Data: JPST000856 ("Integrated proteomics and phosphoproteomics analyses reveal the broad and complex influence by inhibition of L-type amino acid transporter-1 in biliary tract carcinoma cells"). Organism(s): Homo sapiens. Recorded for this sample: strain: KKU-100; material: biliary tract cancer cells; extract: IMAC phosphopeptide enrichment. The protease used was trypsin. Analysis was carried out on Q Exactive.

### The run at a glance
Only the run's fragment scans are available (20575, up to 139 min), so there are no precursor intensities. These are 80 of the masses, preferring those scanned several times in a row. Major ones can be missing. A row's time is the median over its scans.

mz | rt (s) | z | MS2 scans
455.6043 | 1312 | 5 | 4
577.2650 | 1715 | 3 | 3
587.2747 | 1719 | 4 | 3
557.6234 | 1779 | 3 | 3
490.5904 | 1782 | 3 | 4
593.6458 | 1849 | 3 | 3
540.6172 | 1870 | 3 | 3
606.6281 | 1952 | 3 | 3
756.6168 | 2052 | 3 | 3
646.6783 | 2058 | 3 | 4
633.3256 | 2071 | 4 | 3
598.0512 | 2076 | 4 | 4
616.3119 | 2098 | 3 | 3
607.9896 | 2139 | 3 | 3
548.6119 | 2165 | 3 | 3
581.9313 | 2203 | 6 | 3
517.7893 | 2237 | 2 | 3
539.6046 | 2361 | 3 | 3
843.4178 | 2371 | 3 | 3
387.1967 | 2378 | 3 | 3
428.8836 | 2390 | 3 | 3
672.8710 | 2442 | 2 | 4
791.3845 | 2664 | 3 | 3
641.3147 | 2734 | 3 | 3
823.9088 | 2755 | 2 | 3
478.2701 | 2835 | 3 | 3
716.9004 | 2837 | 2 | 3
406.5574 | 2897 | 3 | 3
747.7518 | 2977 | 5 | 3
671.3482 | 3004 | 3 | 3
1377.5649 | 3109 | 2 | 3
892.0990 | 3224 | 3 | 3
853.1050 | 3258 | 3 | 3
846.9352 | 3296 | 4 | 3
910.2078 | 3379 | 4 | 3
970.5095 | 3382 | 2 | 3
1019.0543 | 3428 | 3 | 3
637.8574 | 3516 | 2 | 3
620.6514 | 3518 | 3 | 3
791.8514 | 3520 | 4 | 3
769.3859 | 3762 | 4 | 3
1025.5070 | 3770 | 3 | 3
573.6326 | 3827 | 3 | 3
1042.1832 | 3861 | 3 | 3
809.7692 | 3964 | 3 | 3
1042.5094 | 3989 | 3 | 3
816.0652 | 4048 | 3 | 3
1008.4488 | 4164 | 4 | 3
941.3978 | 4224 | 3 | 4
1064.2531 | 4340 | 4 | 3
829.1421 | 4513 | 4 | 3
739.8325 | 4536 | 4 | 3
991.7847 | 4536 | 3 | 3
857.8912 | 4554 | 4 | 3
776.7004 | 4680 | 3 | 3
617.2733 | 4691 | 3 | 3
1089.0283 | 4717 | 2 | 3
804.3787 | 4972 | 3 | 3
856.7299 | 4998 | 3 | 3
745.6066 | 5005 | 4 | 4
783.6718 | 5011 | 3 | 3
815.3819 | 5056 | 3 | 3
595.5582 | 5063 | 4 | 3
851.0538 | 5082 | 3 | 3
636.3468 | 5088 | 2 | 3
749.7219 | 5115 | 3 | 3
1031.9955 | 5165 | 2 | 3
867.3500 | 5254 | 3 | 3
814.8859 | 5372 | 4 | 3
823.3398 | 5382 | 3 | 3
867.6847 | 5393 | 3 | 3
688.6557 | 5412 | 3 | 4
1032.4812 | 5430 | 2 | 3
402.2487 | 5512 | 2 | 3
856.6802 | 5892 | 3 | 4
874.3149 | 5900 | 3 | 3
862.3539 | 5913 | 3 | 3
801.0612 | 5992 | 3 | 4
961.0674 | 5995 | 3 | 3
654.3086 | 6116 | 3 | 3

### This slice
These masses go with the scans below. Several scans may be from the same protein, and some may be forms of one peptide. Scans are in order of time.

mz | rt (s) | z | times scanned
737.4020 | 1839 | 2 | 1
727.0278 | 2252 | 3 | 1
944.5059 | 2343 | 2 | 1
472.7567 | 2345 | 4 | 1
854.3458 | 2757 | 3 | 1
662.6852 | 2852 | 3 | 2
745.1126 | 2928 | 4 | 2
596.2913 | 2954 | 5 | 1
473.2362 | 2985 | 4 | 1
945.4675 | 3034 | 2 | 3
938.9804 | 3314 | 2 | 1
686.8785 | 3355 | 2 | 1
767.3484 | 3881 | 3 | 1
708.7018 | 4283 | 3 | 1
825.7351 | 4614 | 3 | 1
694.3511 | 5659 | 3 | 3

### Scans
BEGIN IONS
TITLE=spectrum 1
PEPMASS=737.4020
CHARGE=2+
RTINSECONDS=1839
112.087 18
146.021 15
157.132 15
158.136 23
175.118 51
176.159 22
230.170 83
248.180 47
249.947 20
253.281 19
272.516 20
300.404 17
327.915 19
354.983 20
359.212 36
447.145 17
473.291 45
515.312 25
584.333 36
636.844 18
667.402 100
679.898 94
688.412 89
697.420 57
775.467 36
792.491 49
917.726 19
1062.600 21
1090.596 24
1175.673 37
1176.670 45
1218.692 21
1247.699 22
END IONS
What each peak is:
175.118: y1 +R
792.491: y4 +PYK[+229.1629]
359.212: b1 +[+229.1629]-E
515.312: b2 +R
775.467: y4-NH3
584.333: b3-H3PO4
688.412: p-H3PO4++
112.087: imm. R-NH3
230.170: cleaved tag
Best hit: [+229.1629]-ERS[+79.9663]PYK[+229.1629]R (high)
From: Periphilin-1 (PPHLN1, Q8NEY8)

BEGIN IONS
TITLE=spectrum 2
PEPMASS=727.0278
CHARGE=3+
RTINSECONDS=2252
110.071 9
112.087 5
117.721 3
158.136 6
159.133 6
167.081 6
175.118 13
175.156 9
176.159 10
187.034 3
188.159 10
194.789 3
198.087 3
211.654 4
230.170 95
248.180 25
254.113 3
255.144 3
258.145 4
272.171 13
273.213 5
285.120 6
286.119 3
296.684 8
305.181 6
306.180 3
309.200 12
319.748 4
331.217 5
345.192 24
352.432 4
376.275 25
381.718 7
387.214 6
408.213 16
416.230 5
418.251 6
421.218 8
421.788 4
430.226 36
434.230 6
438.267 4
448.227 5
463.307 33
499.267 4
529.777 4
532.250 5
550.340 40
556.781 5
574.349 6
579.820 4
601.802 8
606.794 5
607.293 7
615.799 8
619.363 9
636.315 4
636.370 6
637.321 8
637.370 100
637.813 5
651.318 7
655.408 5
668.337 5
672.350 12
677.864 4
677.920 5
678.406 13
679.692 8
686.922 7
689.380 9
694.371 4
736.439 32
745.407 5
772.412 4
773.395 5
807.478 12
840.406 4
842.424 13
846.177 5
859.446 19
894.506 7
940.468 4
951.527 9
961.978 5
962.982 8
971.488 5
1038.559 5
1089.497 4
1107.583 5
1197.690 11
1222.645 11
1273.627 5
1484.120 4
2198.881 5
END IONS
What each peak is:
376.275: y1 +K[+229.1629]
463.307: y2 +S
550.340: y3 +S
637.370: y4 +S
736.439: y5 +V
807.478: y6 +A
894.506: y7 +S
951.527: y8 +G
1038.559: y9 +S
1222.645: y11 +PS
331.217: b1 +[+229.1629]-T
418.251: b2 +S
574.349: b3 +R
689.380: b4 +D
345.192: b4++
619.363: y4-H2O
1107.583: y10-H2O
672.350: b4-NH3
772.412: b5-H2O
773.395: b5-NH3
859.446: b6-H3PO4
430.226: b6-H3PO4++
637.813: b11-H3PO4++
694.371: p-H3PO4+++
258.145: int(SAV)
112.087: imm. R-NH3
230.170: cleaved tag
Best hit: [+229.1629]-TSRDTS[+79.9663]PSSGSAVSSSK[+229.1629] (fairly high)
From: Periphilin-1 (PPHLN1, Q8NEY8)

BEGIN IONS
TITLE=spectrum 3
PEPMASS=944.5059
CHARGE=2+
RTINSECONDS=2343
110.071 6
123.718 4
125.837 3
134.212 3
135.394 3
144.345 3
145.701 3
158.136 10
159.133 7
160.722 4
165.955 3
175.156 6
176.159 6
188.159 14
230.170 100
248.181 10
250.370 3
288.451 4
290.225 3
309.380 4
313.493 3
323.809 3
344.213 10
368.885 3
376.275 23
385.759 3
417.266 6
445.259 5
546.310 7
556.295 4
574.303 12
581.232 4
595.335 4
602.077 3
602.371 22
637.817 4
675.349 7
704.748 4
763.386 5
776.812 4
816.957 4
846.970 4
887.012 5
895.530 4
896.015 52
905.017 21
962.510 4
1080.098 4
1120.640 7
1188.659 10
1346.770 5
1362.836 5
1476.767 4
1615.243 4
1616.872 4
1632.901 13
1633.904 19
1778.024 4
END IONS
What each peak is:
376.275: y1 +K[+229.1629]
602.371: y3 +PE
344.213: b1 +[+229.1629]-N
445.259: b2 +T
574.303: b3 +E
675.349: b4 +T
556.295: b3-H2O
1188.659: b7-H3PO4
417.266: a2
546.310: a3
230.170: cleaved tag
Best hit: [+229.1629]-NTETSK[+229.1629]S[+79.9663]PEK[+229.1629] (medium); else [+229.1629]-NTETS[+79.9663]K[+229.1629]SPEK[+229.1629] (very low)
Too few site-determining ions to place the modification firmly.
From: AP-3 complex subunit delta-1 (AP3D1, O14617)

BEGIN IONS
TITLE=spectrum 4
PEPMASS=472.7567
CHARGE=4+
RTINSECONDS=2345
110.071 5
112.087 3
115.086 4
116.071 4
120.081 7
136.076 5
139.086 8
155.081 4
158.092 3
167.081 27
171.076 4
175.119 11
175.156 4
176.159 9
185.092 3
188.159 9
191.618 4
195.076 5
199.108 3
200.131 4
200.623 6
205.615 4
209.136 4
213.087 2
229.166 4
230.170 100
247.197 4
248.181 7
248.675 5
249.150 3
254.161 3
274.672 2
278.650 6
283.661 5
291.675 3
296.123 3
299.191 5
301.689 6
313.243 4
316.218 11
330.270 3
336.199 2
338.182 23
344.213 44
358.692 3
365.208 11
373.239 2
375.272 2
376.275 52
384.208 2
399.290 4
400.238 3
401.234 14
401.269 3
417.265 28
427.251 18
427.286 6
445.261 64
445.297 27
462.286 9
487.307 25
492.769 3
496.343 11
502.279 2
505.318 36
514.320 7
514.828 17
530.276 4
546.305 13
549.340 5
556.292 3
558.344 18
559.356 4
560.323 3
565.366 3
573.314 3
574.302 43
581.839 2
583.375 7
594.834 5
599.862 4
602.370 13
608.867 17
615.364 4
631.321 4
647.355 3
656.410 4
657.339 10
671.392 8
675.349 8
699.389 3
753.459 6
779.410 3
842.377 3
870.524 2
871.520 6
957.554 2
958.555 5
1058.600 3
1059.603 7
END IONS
What each peak is:
376.275: y1 +K[+229.1629]
505.318: y2 +E
602.370: y3 +P
301.689: y3++
344.213: b1 +[+229.1629]-N
445.261: b2 +T
574.302: b3 +E
675.349: b4 +T
560.323: b6++ +SK[+229.1629]
487.307: y2-H2O
671.392: y4-H3PO4
336.199: y4-H3PO4++
514.828: y5-H3PO4++
558.344: y6-H3PO4++
608.867: y7-H3PO4++
427.251: b2-H2O
556.292: b3-H2O
657.339: b4-H2O
594.834: b7-H3PO4++
316.218: a1
417.265: a2
546.305: a3
647.355: a4
427.286: int(SK[+229.1629]-H2O)
445.297: int(SK[+229.1629])
230.170: cleaved tag
Best hit: [+229.1629]-NTETSK[+229.1629]S[+79.9663]PEK[+229.1629] (high)
From: AP-3 complex subunit delta-1 (AP3D1, O14617)

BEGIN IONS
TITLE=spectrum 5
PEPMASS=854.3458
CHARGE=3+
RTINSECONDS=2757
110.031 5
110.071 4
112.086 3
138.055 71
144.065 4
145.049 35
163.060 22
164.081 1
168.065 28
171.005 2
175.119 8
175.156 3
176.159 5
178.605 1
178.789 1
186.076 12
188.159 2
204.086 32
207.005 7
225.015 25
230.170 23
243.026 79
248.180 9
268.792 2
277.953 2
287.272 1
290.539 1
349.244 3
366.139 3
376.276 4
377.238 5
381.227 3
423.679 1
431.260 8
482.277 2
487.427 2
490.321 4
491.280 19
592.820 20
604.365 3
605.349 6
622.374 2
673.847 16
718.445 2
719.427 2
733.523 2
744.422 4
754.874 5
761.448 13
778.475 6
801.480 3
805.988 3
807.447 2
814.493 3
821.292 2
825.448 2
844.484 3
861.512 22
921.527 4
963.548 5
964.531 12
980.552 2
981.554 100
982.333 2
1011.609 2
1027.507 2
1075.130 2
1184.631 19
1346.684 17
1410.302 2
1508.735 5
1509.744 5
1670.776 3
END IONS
What each peak is: nothing assigned
Best hit: no peptide assigned

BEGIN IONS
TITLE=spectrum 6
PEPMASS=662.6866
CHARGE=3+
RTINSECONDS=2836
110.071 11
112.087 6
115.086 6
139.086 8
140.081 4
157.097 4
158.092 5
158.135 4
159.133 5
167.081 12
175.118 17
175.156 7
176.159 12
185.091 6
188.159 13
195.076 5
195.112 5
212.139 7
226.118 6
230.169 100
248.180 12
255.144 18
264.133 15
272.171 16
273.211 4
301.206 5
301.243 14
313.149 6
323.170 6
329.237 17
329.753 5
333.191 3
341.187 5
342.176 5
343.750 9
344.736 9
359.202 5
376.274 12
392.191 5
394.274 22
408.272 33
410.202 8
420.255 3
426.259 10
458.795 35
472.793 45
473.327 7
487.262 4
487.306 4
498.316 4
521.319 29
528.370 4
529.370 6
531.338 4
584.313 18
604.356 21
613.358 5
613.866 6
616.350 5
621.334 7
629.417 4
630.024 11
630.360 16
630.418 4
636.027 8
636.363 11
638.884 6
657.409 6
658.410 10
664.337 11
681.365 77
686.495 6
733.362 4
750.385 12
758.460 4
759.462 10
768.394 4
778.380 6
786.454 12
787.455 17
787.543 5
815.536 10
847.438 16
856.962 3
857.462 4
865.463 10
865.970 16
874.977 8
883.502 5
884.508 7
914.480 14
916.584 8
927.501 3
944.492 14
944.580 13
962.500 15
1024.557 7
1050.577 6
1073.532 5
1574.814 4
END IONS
What each peak is:
175.118: y1 +R
272.171: y2 +P
359.202: y3 +S
487.262: y4 +Q
584.313: y5 +P
681.365: y6 +P
341.187: y6++
329.237: b1 +[+229.1629]-V
686.495: b2 +K[+229.1629]
343.750: b2++
815.536: b3 +E
408.272: b3++
944.580: b4 +E
472.793: b4++
521.319: b5++ +P
158.092: y1-NH3
255.144: y2-NH3
342.176: y3-NH3
664.337: y6-NH3
847.438: y8-H3PO4
944.492: y9-H3PO4
1073.532: y10-H3PO4
604.356: b7-H3PO4++
301.243: a1
787.543: a3
916.584: a4
630.024: p-H3PO4+++
313.149: int(PQS)
323.170: int(PPQ)
410.202: int(PPQS)
616.350: int(K[+229.1629]EE)
112.087: imm. R-NH3
230.169: cleaved tag
630.360: p-H3PO4+++ M+1
Best hit: [+229.1629]-VK[+229.1629]EEPPS[+79.9663]PPQSPR (high)
From: Heat shock factor protein 1 (HSF1, Q00613)

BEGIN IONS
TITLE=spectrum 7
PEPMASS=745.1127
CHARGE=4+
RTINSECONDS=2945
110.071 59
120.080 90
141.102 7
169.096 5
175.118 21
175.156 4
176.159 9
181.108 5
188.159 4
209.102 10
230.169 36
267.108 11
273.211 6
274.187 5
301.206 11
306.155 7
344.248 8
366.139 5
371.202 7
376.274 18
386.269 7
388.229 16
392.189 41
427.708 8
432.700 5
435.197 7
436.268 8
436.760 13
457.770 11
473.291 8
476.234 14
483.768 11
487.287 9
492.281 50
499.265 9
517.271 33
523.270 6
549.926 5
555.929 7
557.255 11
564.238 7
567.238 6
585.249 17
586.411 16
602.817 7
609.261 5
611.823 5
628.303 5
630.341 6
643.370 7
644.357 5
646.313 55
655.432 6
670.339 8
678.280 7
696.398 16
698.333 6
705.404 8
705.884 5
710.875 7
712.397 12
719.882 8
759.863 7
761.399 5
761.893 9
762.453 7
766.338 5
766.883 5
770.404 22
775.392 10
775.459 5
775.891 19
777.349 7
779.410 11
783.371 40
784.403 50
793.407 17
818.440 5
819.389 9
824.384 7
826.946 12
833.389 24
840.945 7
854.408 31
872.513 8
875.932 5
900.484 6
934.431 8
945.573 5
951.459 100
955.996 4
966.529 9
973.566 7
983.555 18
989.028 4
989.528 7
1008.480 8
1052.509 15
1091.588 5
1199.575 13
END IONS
What each peak is:
175.118: y1 +R
274.187: y2 +V
388.229: y3 +N
517.271: y4 +E
646.313: y5 +E
783.371: y6 +H
392.189: y6++
854.408: y7 +A
427.708: y7++
951.459: y8 +P
476.234: y8++
1052.509: y9 +T
1199.575: y10 +F
386.269: b1 +[+229.1629]-R
457.770: b6++
833.389: b13++
555.929: b13+++
371.202: y3-NH3
499.265: y4-H2O
628.303: y5-H2O
766.338: y6-NH3
934.431: y8-NH3
643.370: b4-H2O
644.357: b4-NH3
983.555: b7-H3PO4
492.281: b7-H3PO4++
719.882: b12-H3PO4++
759.863: b12-H2O++
784.403: b13-H3PO4++
824.384: b13-H2O++
840.945: b14-H3PO4++
141.102: int(PA-CO)
169.096: int(PA)
181.108: int(AH-CO)
209.102: int(AH)
267.108: int(HE)
306.155: int(PAH)
435.197: int(PAHE)
564.238: int(PAHEE)
585.249: int(PPSSSE)
678.280: int(PAHEEN)
110.071: imm. H
120.080: imm. F
230.169: cleaved tag
Best hit: [+229.1629]-RTSSPRS[+79.9663]PPSSSEIFTPAHEENVR (fairly high)
From: Mapk-regulated corepressor-interacting protein 1 (MCRIP1, C9JLW8)

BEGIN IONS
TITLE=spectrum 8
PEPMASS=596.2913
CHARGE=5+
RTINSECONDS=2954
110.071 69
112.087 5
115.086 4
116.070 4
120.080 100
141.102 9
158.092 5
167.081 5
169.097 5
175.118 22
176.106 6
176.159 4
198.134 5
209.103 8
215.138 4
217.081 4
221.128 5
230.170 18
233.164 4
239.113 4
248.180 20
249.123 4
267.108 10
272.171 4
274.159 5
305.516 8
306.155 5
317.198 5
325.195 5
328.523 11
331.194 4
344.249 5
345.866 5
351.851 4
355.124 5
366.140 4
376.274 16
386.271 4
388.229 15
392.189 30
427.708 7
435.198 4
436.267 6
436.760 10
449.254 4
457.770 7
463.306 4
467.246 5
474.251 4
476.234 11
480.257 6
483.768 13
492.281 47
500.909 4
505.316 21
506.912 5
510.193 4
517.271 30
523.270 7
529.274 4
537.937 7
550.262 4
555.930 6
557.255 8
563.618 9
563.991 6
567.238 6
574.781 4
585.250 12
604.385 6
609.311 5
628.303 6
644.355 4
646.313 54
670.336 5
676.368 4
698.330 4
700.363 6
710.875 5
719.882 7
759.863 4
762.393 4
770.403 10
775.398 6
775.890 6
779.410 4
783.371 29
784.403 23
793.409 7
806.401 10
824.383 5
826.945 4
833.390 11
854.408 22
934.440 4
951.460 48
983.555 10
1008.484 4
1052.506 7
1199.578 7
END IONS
The same neutral mass as scan 7, in a different charge state and at about the same time. The peaks in common include scan 7's y6, y6++, y7, y7++, y8, y8++, y9 and y10.
What each peak is:
175.118: y1 +R
388.229: y3 +NV
517.271: y4 +E
646.313: y5 +E
783.371: y6 +H
392.189: y6++
854.408: y7 +A
427.708: y7++
951.460: y8 +P
476.234: y8++
1052.506: y9 +T
1199.578: y10 +F
386.271: b1 +[+229.1629]-R
331.194: b4++ +TSS
457.770: b6++ +PR
305.516: b6+++
833.390: b13++
555.930: b13+++
158.092: y1-NH3
628.303: y5-H2O
934.440: y8-NH3
644.355: b4-NH3
449.254: b6-NH3++
983.555: b7-H3PO4
492.281: b7-H3PO4++
676.368: b11-H3PO4++
719.882: b12-H3PO4++
759.863: b12-H2O++
784.403: b13-H3PO4++
824.383: b13-H2O++
141.102: int(PA-CO)
169.097: int(PA)
209.103: int(AH)
217.081: int(SE)
221.128: int(FT-CO)
239.113: int(HE-CO)
249.123: int(FT)
267.108: int(HE)
306.155: int(PAH)
435.198: int(PAHE)
510.193: int(HEEN)
585.250: int(PPSSSE)
110.071: imm. H
112.087: imm. R-NH3
120.080: imm. F
230.170: cleaved tag
Best hit: [+229.1629]-RTSSPRS[+79.9663]PPSSSEIFTPAHEENVR (fairly high)
From: Mapk-regulated corepressor-interacting protein 1 (MCRIP1, C9JLW8)

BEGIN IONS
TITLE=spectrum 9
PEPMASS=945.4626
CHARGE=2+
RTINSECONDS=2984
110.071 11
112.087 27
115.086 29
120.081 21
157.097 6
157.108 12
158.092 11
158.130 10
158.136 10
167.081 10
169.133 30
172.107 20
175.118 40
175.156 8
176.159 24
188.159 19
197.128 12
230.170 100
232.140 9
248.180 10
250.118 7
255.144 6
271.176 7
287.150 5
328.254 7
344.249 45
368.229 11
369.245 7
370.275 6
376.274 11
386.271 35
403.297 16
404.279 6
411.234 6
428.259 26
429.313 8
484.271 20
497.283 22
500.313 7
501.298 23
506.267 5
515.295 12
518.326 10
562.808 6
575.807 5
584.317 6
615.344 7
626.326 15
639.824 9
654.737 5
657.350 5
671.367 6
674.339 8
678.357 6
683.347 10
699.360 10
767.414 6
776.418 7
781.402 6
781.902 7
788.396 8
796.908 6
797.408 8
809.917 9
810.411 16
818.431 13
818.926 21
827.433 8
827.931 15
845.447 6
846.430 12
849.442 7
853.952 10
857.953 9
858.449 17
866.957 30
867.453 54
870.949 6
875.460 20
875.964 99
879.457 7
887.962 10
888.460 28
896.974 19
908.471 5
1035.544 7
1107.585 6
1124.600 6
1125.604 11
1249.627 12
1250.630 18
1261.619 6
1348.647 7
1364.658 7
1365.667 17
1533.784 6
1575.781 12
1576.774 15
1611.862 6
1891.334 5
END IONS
What each peak is:
175.118: y1 +R
232.140: y2 +G
428.259: y4 +PV
386.271: b1 +[+229.1629]-R
501.298: b2 +D
615.344: b3 +N
157.108: y1-H2O
158.092: y1-NH3
411.234: y4-NH3
497.283: y5-H3PO4
626.326: y6-H3PO4
484.271: b2-NH3
699.360: b4-NH3
845.447: b5-H2O
846.430: b5-NH3
639.824: b8-NH3++
112.087: imm. R-NH3
120.081: imm. F
230.170: cleaved tag
Best hit: [+229.1629]-RDNTFFRES[+79.9663]PVGR (fairly high)
From: Periphilin-1 (PPHLN1, Q8NEY8)

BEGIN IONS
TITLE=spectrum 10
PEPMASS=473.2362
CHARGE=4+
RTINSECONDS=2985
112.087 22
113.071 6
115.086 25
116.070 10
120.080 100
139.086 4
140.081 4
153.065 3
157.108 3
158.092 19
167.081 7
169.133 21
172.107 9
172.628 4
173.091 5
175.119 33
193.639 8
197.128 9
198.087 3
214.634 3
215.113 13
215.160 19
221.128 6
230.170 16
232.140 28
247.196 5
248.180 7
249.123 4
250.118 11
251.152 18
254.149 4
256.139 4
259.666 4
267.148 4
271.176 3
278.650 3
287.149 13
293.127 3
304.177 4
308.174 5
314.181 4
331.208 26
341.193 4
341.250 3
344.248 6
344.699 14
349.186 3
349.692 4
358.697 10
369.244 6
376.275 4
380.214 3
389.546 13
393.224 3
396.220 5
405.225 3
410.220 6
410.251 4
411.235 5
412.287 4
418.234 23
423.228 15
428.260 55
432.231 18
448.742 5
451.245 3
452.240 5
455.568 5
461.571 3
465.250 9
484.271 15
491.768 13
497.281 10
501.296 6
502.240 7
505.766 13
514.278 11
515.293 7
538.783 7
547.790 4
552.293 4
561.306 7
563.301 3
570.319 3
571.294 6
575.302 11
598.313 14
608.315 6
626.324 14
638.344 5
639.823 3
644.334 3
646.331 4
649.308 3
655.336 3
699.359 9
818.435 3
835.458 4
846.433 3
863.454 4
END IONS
The same neutral mass as scan 9, at another charge and at about the same time. The peaks in common include scan 9's b2, y1, y2 and y4.
What each peak is:
175.119: y1 +R
232.140: y2 +G
331.208: y3 +V
428.260: y4 +P
214.634: y4++
193.639: b1++ +[+229.1629]-R
501.296: b2 +D
251.152: b2++
308.174: b3++ +N
358.697: b4++ +T
863.454: b5 +F
432.231: b5++
505.766: b6++ +F
389.546: b7+++ +R
157.108: y1-H2O
158.092: y1-NH3
215.113: y2-NH3
314.181: y3-NH3
410.251: y4-H2O
411.235: y4-NH3
497.281: y5-H3PO4
626.324: y6-H3PO4
465.250: y8-H3PO4++
538.783: y9-H3PO4++
646.331: y11-H3PO4++
484.271: b2-NH3
598.313: b3-NH3
699.359: b4-NH3
349.692: b4-H2O++
846.433: b5-NH3
423.228: b5-H2O++
575.302: b7-NH3++
639.823: b8-NH3++
835.458: a5
448.742: p-H3PO4++++
169.133: int(PV-CO)
197.128: int(PV)
221.128: int(TF-CO)
249.123: int(TF)
254.149: int(PVG)
304.177: int(FR)
451.245: int(FFR)
552.293: int(TFFR)
112.087: imm. R-NH3
120.080: imm. F
230.170: cleaved tag
Best hit: [+229.1629]-RDNTFFRES[+79.9663]PVGR (high)
From: Periphilin-1 (PPHLN1, Q8NEY8)

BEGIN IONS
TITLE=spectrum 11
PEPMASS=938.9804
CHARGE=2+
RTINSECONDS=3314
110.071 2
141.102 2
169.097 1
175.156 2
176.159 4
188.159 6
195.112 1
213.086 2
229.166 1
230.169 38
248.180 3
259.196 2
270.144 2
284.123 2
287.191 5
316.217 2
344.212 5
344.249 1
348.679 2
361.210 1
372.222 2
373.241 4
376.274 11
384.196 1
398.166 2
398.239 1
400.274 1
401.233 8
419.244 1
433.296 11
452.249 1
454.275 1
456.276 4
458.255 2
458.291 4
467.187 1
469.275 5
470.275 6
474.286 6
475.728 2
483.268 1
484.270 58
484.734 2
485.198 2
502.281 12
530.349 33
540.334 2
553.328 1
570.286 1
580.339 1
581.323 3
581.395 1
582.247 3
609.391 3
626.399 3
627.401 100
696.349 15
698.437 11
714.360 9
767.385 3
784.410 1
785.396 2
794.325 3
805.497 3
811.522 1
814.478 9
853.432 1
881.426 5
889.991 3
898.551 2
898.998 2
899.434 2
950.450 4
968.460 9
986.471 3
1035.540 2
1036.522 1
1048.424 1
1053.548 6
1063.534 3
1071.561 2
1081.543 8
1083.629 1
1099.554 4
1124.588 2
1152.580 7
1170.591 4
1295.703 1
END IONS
What each peak is:
376.274: y1 +K[+229.1629]
433.296: y2 +G
530.349: y3 +P
627.401: y4 +P
698.437: y5 +A
811.522: y6 +L
898.551: y7 +S
1083.629: y9 +AN
1295.703: y11 +PD
287.191: b1 +[+229.1629]-G
344.212: b2 +G
401.233: b3 +G
582.247: b4 +T[+79.9663]
794.325: b6 +PD
609.391: y4-H2O
484.270: b4-H3PO4
581.323: b5-H3PO4
696.349: b6-H3PO4
881.426: b8-H3PO4
968.460: b9-H3PO4
1048.424: b9-H2O
1081.543: b10-H3PO4
1152.580: b11-H3PO4
259.196: a1
316.217: a2
373.241: a3
889.991: p-H3PO4++
141.102: int(AP-CO)
169.097: int(AP)
195.112: int(PP)
213.086: int(PD)
284.123: int(PDA)
398.166: int(PDAN)
485.198: int(PDANS)
230.169: cleaved tag
Best hit: [+229.1629]-GGGT[+79.9663]PDANSLAPPGK[+229.1629] (high)
From: Pygopus homolog 2 (PYGO2, Q9BRQ0)

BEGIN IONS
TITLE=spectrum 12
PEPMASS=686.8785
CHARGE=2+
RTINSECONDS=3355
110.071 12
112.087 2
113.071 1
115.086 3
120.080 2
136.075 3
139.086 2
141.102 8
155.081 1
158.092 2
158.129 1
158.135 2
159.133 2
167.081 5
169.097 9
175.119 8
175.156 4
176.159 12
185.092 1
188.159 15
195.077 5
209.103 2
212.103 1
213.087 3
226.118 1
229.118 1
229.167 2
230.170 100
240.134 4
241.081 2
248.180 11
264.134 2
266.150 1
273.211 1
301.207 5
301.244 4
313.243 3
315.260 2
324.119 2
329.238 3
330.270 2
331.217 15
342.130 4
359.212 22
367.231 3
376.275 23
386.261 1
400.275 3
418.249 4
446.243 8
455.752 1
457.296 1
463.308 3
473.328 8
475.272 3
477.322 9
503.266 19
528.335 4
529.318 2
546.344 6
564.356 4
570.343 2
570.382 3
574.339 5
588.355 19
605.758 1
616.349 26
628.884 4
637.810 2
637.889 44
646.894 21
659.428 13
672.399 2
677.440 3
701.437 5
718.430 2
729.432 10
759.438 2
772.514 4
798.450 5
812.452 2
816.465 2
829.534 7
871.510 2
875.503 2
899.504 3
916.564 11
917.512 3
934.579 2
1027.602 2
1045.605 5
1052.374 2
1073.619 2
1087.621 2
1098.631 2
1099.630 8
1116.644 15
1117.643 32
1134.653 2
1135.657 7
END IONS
What each peak is:
376.275: y1 +K[+229.1629]
477.322: y2 +T
359.212: b1 +[+229.1629]-E
446.243: b2 +S
503.266: b3 +G
616.349: b4 +L
729.432: b5 +I
546.344: y3-H3PO4
659.428: y4-H3PO4
772.514: y5-H3PO4
829.534: y6-H3PO4
916.564: y7-H3PO4
798.450: b6-H3PO4
899.504: b7-H3PO4
331.217: a1
418.249: a2
475.272: a3
588.355: a4
701.437: a5
637.889: p-H3PO4++
230.170: cleaved tag
Best hit: [+229.1629]-ESGLIS[+79.9663]TK[+229.1629] (fairly high); else [+229.1629]-ESGLIST[+79.9663]K[+229.1629] (very low)
Too few site-determining ions to place the modification firmly.
From: p21-activated protein kinase-interacting protein 1 (PAK1IP1, Q9NWT1)

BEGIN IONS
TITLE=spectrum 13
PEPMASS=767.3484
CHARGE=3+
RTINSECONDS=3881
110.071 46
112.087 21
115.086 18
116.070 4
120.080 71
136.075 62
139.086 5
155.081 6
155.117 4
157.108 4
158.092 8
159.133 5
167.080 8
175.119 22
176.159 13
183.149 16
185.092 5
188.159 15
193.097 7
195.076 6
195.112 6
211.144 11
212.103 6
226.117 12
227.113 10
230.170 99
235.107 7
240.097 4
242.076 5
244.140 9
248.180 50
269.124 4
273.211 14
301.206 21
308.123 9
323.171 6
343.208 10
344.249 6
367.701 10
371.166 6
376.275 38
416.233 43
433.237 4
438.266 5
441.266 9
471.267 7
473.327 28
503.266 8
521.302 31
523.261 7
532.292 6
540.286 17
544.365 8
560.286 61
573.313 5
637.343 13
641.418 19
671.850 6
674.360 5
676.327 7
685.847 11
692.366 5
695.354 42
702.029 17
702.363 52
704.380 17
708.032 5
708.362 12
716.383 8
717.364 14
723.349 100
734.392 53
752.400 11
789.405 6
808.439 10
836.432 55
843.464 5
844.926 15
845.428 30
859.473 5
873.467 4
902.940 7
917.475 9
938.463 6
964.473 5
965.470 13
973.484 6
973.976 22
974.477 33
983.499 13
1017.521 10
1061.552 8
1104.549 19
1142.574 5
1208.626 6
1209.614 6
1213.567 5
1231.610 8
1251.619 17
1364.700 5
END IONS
What each peak is:
175.119: y1 +R
301.206: b1 +[+229.1629]-A
416.233: b2 +D
503.266: b3 +S
560.286: b4 +G
723.349: b5 +Y
836.432: b6 +L
983.499: b7 +F
685.847: b11++
157.108: y1-H2O
158.092: y1-NH3
244.140: y2-H3PO4
343.208: y3-H3PO4
471.267: y4-H3PO4
273.211: a1
532.292: a4
695.354: a5
808.439: a6
308.123: int(SGY)
112.087: imm. R-NH3
120.080: imm. F
136.075: imm. Y
230.170: cleaved tag
Best hit: [+229.1629]-ADSGYLFSGSRPPS[+79.9663]QVS[+79.9663]R (low); else [+229.1629]-ADSGYLFSGS[+79.9663]RPPSQVS[+79.9663]R (very low); else [+229.1629]-ADSGYLFS[+79.9663]GSRPPSQVS[+79.9663]R (very low)
Too few site-determining ions to place the modification firmly.
From: Transmembrane protein 201 (TMEM201, Q5SNT2)

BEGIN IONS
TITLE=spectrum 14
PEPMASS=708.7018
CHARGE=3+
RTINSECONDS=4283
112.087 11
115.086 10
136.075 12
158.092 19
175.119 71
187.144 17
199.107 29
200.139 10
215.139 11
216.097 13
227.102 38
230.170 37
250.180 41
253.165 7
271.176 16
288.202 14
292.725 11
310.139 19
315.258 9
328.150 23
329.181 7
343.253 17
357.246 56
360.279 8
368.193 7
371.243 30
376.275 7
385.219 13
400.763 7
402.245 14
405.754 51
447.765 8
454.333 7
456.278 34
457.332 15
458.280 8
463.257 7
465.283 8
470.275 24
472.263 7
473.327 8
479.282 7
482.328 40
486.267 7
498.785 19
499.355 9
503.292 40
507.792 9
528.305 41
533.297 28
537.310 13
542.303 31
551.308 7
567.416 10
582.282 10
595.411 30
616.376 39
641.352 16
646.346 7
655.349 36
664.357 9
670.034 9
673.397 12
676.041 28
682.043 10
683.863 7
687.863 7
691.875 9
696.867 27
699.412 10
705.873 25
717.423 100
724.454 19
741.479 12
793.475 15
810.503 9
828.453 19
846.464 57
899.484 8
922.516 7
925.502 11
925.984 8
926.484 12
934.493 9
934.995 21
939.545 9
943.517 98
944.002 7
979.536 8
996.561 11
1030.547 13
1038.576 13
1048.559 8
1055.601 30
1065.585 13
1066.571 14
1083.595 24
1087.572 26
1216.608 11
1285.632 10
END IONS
What each peak is:
175.119: y1 +R
288.202: y2 +L
402.245: y3 +N
503.292: y4 +T
616.376: y5 +L
717.423: y6 +T
846.464: y7 +E
943.517: y8 +P
472.263: y8++
1030.547: y9 +S
1087.572: y10 +G
1216.608: y11 +E
343.253: b1 +[+229.1629]-L
499.355: b2 +R
250.180: b2++
741.479: b4 +LE
371.243: b4++
158.092: y1-NH3
271.176: y2-NH3
385.219: y3-NH3
486.267: y4-NH3
699.412: y6-H2O
828.453: y7-H2O
925.502: y8-H2O
926.484: y8-NH3
463.257: y8-H2O++
1285.632: y12-H3PO4
482.328: b2-NH3
595.411: b3-NH3
724.454: b4-NH3
810.503: b5-H3PO4
405.754: b5-H3PO4++
939.545: b6-H3PO4
470.275: b6-H3PO4++
996.561: b7-H3PO4
498.785: b7-H3PO4++
1083.595: b8-H3PO4
542.303: b8-H3PO4++
582.282: b8-H2O++
655.349: b10-H3PO4++
705.873: b11-H3PO4++
315.258: a1
676.041: p-H3PO4+++
187.144: int(TL-CO)
199.107: int(PE-CO)
215.139: int(TL)
216.097: int(TN)
227.102: int(PE)
310.139: int(PET-H2O)
328.150: int(PET)
329.181: int(LTN)
112.087: imm. R-NH3
230.170: cleaved tag
Best hit: [+229.1629]-LRLES[+79.9663]EGSPETLTNLR (high)
From: Very-long-chain (3R)-3-hydroxyacyl-CoA dehydratase 3 (HACD3, Q9P035)

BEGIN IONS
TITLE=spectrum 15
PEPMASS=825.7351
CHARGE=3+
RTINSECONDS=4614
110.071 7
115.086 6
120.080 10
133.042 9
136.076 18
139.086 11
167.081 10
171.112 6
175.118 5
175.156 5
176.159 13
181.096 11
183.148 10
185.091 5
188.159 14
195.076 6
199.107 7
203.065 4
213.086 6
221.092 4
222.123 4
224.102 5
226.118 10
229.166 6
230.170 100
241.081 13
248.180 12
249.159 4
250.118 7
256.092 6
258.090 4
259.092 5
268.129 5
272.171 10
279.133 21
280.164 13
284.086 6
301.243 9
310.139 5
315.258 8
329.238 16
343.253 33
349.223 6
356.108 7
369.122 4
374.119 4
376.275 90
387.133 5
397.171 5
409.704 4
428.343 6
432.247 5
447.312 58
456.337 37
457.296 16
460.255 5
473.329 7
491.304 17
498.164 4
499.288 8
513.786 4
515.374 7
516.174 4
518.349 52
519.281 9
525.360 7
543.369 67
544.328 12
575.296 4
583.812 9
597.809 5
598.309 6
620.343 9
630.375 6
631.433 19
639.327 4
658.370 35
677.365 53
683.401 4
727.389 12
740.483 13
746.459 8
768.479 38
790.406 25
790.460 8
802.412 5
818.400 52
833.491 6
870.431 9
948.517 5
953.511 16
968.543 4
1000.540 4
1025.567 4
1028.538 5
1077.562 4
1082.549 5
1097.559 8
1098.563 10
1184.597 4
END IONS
What each peak is:
376.275: y1 +K[+229.1629]
491.304: y2 +D
620.343: y3 +E
677.365: y4 +G
953.511: y6 +YL
1082.549: y7 +E
329.238: b1 +[+229.1629]-V
457.296: b2 +Q
544.328: b3 +S
658.370: b4 +N
818.400: b5 +C[+57.0215]
1028.538: b7 +PL
1097.559: b8-H3PO4
301.243: a1
630.375: a4
790.406: a5
1000.540: a7
133.042: imm. C(cam)
136.076: imm. Y
230.170: cleaved tag
1098.563: b8-H3PO4 M+1
Best hit: [+229.1629]-VQSNC[+57.0215]PLS[+79.9663]PTEYLGEDK[+229.1629] (high)
From: von Willebrand factor A domain-containing protein 5A (VWA5A, O00534)

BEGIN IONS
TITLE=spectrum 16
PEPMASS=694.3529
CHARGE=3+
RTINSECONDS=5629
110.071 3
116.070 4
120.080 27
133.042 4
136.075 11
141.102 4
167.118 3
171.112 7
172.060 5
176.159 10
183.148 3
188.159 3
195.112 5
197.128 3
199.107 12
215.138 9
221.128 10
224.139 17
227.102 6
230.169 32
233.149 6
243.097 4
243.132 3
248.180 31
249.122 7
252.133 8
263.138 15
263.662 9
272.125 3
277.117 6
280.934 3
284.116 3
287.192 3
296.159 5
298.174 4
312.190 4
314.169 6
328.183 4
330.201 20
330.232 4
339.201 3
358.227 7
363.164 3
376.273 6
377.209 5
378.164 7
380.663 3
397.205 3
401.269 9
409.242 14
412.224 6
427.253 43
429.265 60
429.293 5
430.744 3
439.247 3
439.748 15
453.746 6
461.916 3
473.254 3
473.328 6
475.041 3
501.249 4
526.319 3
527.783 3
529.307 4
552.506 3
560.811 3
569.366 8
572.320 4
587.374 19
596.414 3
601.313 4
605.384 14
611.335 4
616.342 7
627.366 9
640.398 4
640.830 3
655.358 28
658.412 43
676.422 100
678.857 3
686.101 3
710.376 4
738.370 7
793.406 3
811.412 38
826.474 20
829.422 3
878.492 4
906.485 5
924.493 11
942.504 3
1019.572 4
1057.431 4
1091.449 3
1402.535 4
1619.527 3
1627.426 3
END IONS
What each peak is:
233.149: y2 +TL
330.201: y3 +P
427.253: y4 +P
287.192: b1 +[+229.1629]-G
358.227: b2 +A
429.265: b3 +A
526.319: b4 +P
655.358: b5 +E
829.422: b7 +SS
942.504: b8 +L
215.138: y2-H2O
312.190: y3-H2O
409.242: y4-H2O
811.412: b7-H2O
924.493: b8-H2O
330.232: a2
401.269: a3
627.366: a5
272.125: int(EAA)
296.159: int(PPT)
120.080: imm. F
230.169: cleaved tag
Best hit: [+229.1629]-GAAPESSLIT[+79.9663]FEAAPPTL (high)
From: Transmembrane protein 115 (TMEM115, Q12893)

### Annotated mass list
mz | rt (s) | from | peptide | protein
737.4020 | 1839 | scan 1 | [+229.1629]-ERS[+79.9663]PYK[+229.1629]R | PPHLN1
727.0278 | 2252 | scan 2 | [+229.1629]-TSRDTS[+79.9663]PSSGSAVSSSK[+229.1629] | PPHLN1
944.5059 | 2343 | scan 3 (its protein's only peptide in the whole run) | [+229.1629]-NTETSK[+229.1629]S[+79.9663]PEK[+229.1629] (site uncertain) | AP3D1 (rests on one peptide)
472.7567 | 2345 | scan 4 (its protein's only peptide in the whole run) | [+229.1629]-NTETSK[+229.1629]S[+79.9663]PEK[+229.1629] | AP3D1 (rests on one peptide)
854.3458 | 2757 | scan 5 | unlabelled | -
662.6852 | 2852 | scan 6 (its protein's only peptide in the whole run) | [+229.1629]-VK[+229.1629]EEPPS[+79.9663]PPQSPR | HSF1 (rests on one peptide)
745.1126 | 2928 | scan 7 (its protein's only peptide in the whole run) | [+229.1629]-RTSSPRS[+79.9663]PPSSSEIFTPAHEENVR | MCRIP1 (rests on one peptide)
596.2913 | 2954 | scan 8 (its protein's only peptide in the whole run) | [+229.1629]-RTSSPRS[+79.9663]PPSSSEIFTPAHEENVR | MCRIP1 (rests on one peptide)
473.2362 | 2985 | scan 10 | [+229.1629]-RDNTFFRES[+79.9663]PVGR | PPHLN1
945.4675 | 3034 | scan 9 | [+229.1629]-RDNTFFRES[+79.9663]PVGR | PPHLN1
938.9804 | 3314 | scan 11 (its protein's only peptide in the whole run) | [+229.1629]-GGGT[+79.9663]PDANSLAPPGK[+229.1629] | PYGO2 (rests on one peptide)
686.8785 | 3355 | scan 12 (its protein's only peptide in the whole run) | [+229.1629]-ESGLIS[+79.9663]TK[+229.1629] (site uncertain) | PAK1IP1 (rests on one peptide)
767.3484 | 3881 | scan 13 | [+229.1629]-ADSGYLFSGSRPPS[+79.9663]QVS[+79.9663]R (site uncertain) | TMEM201
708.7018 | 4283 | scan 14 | [+229.1629]-LRLES[+79.9663]EGSPETLTNLR | HACD3
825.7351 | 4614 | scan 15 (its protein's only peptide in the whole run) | [+229.1629]-VQSNC[+57.0215]PLS[+79.9663]PTEYLGEDK[+229.1629] | VWA5A (rests on one peptide)
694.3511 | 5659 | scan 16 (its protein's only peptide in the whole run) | [+229.1629]-GAAPESSLIT[+79.9663]FEAAPPTL | TMEM115 (rests on one peptide)

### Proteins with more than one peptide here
- Scans 1, 2, 9 and 10: 3 peptides of Periphilin-1 (PPHLN1, Q8NEY8). These scans cover residues 119-137 and 200-216 of its 458 residues.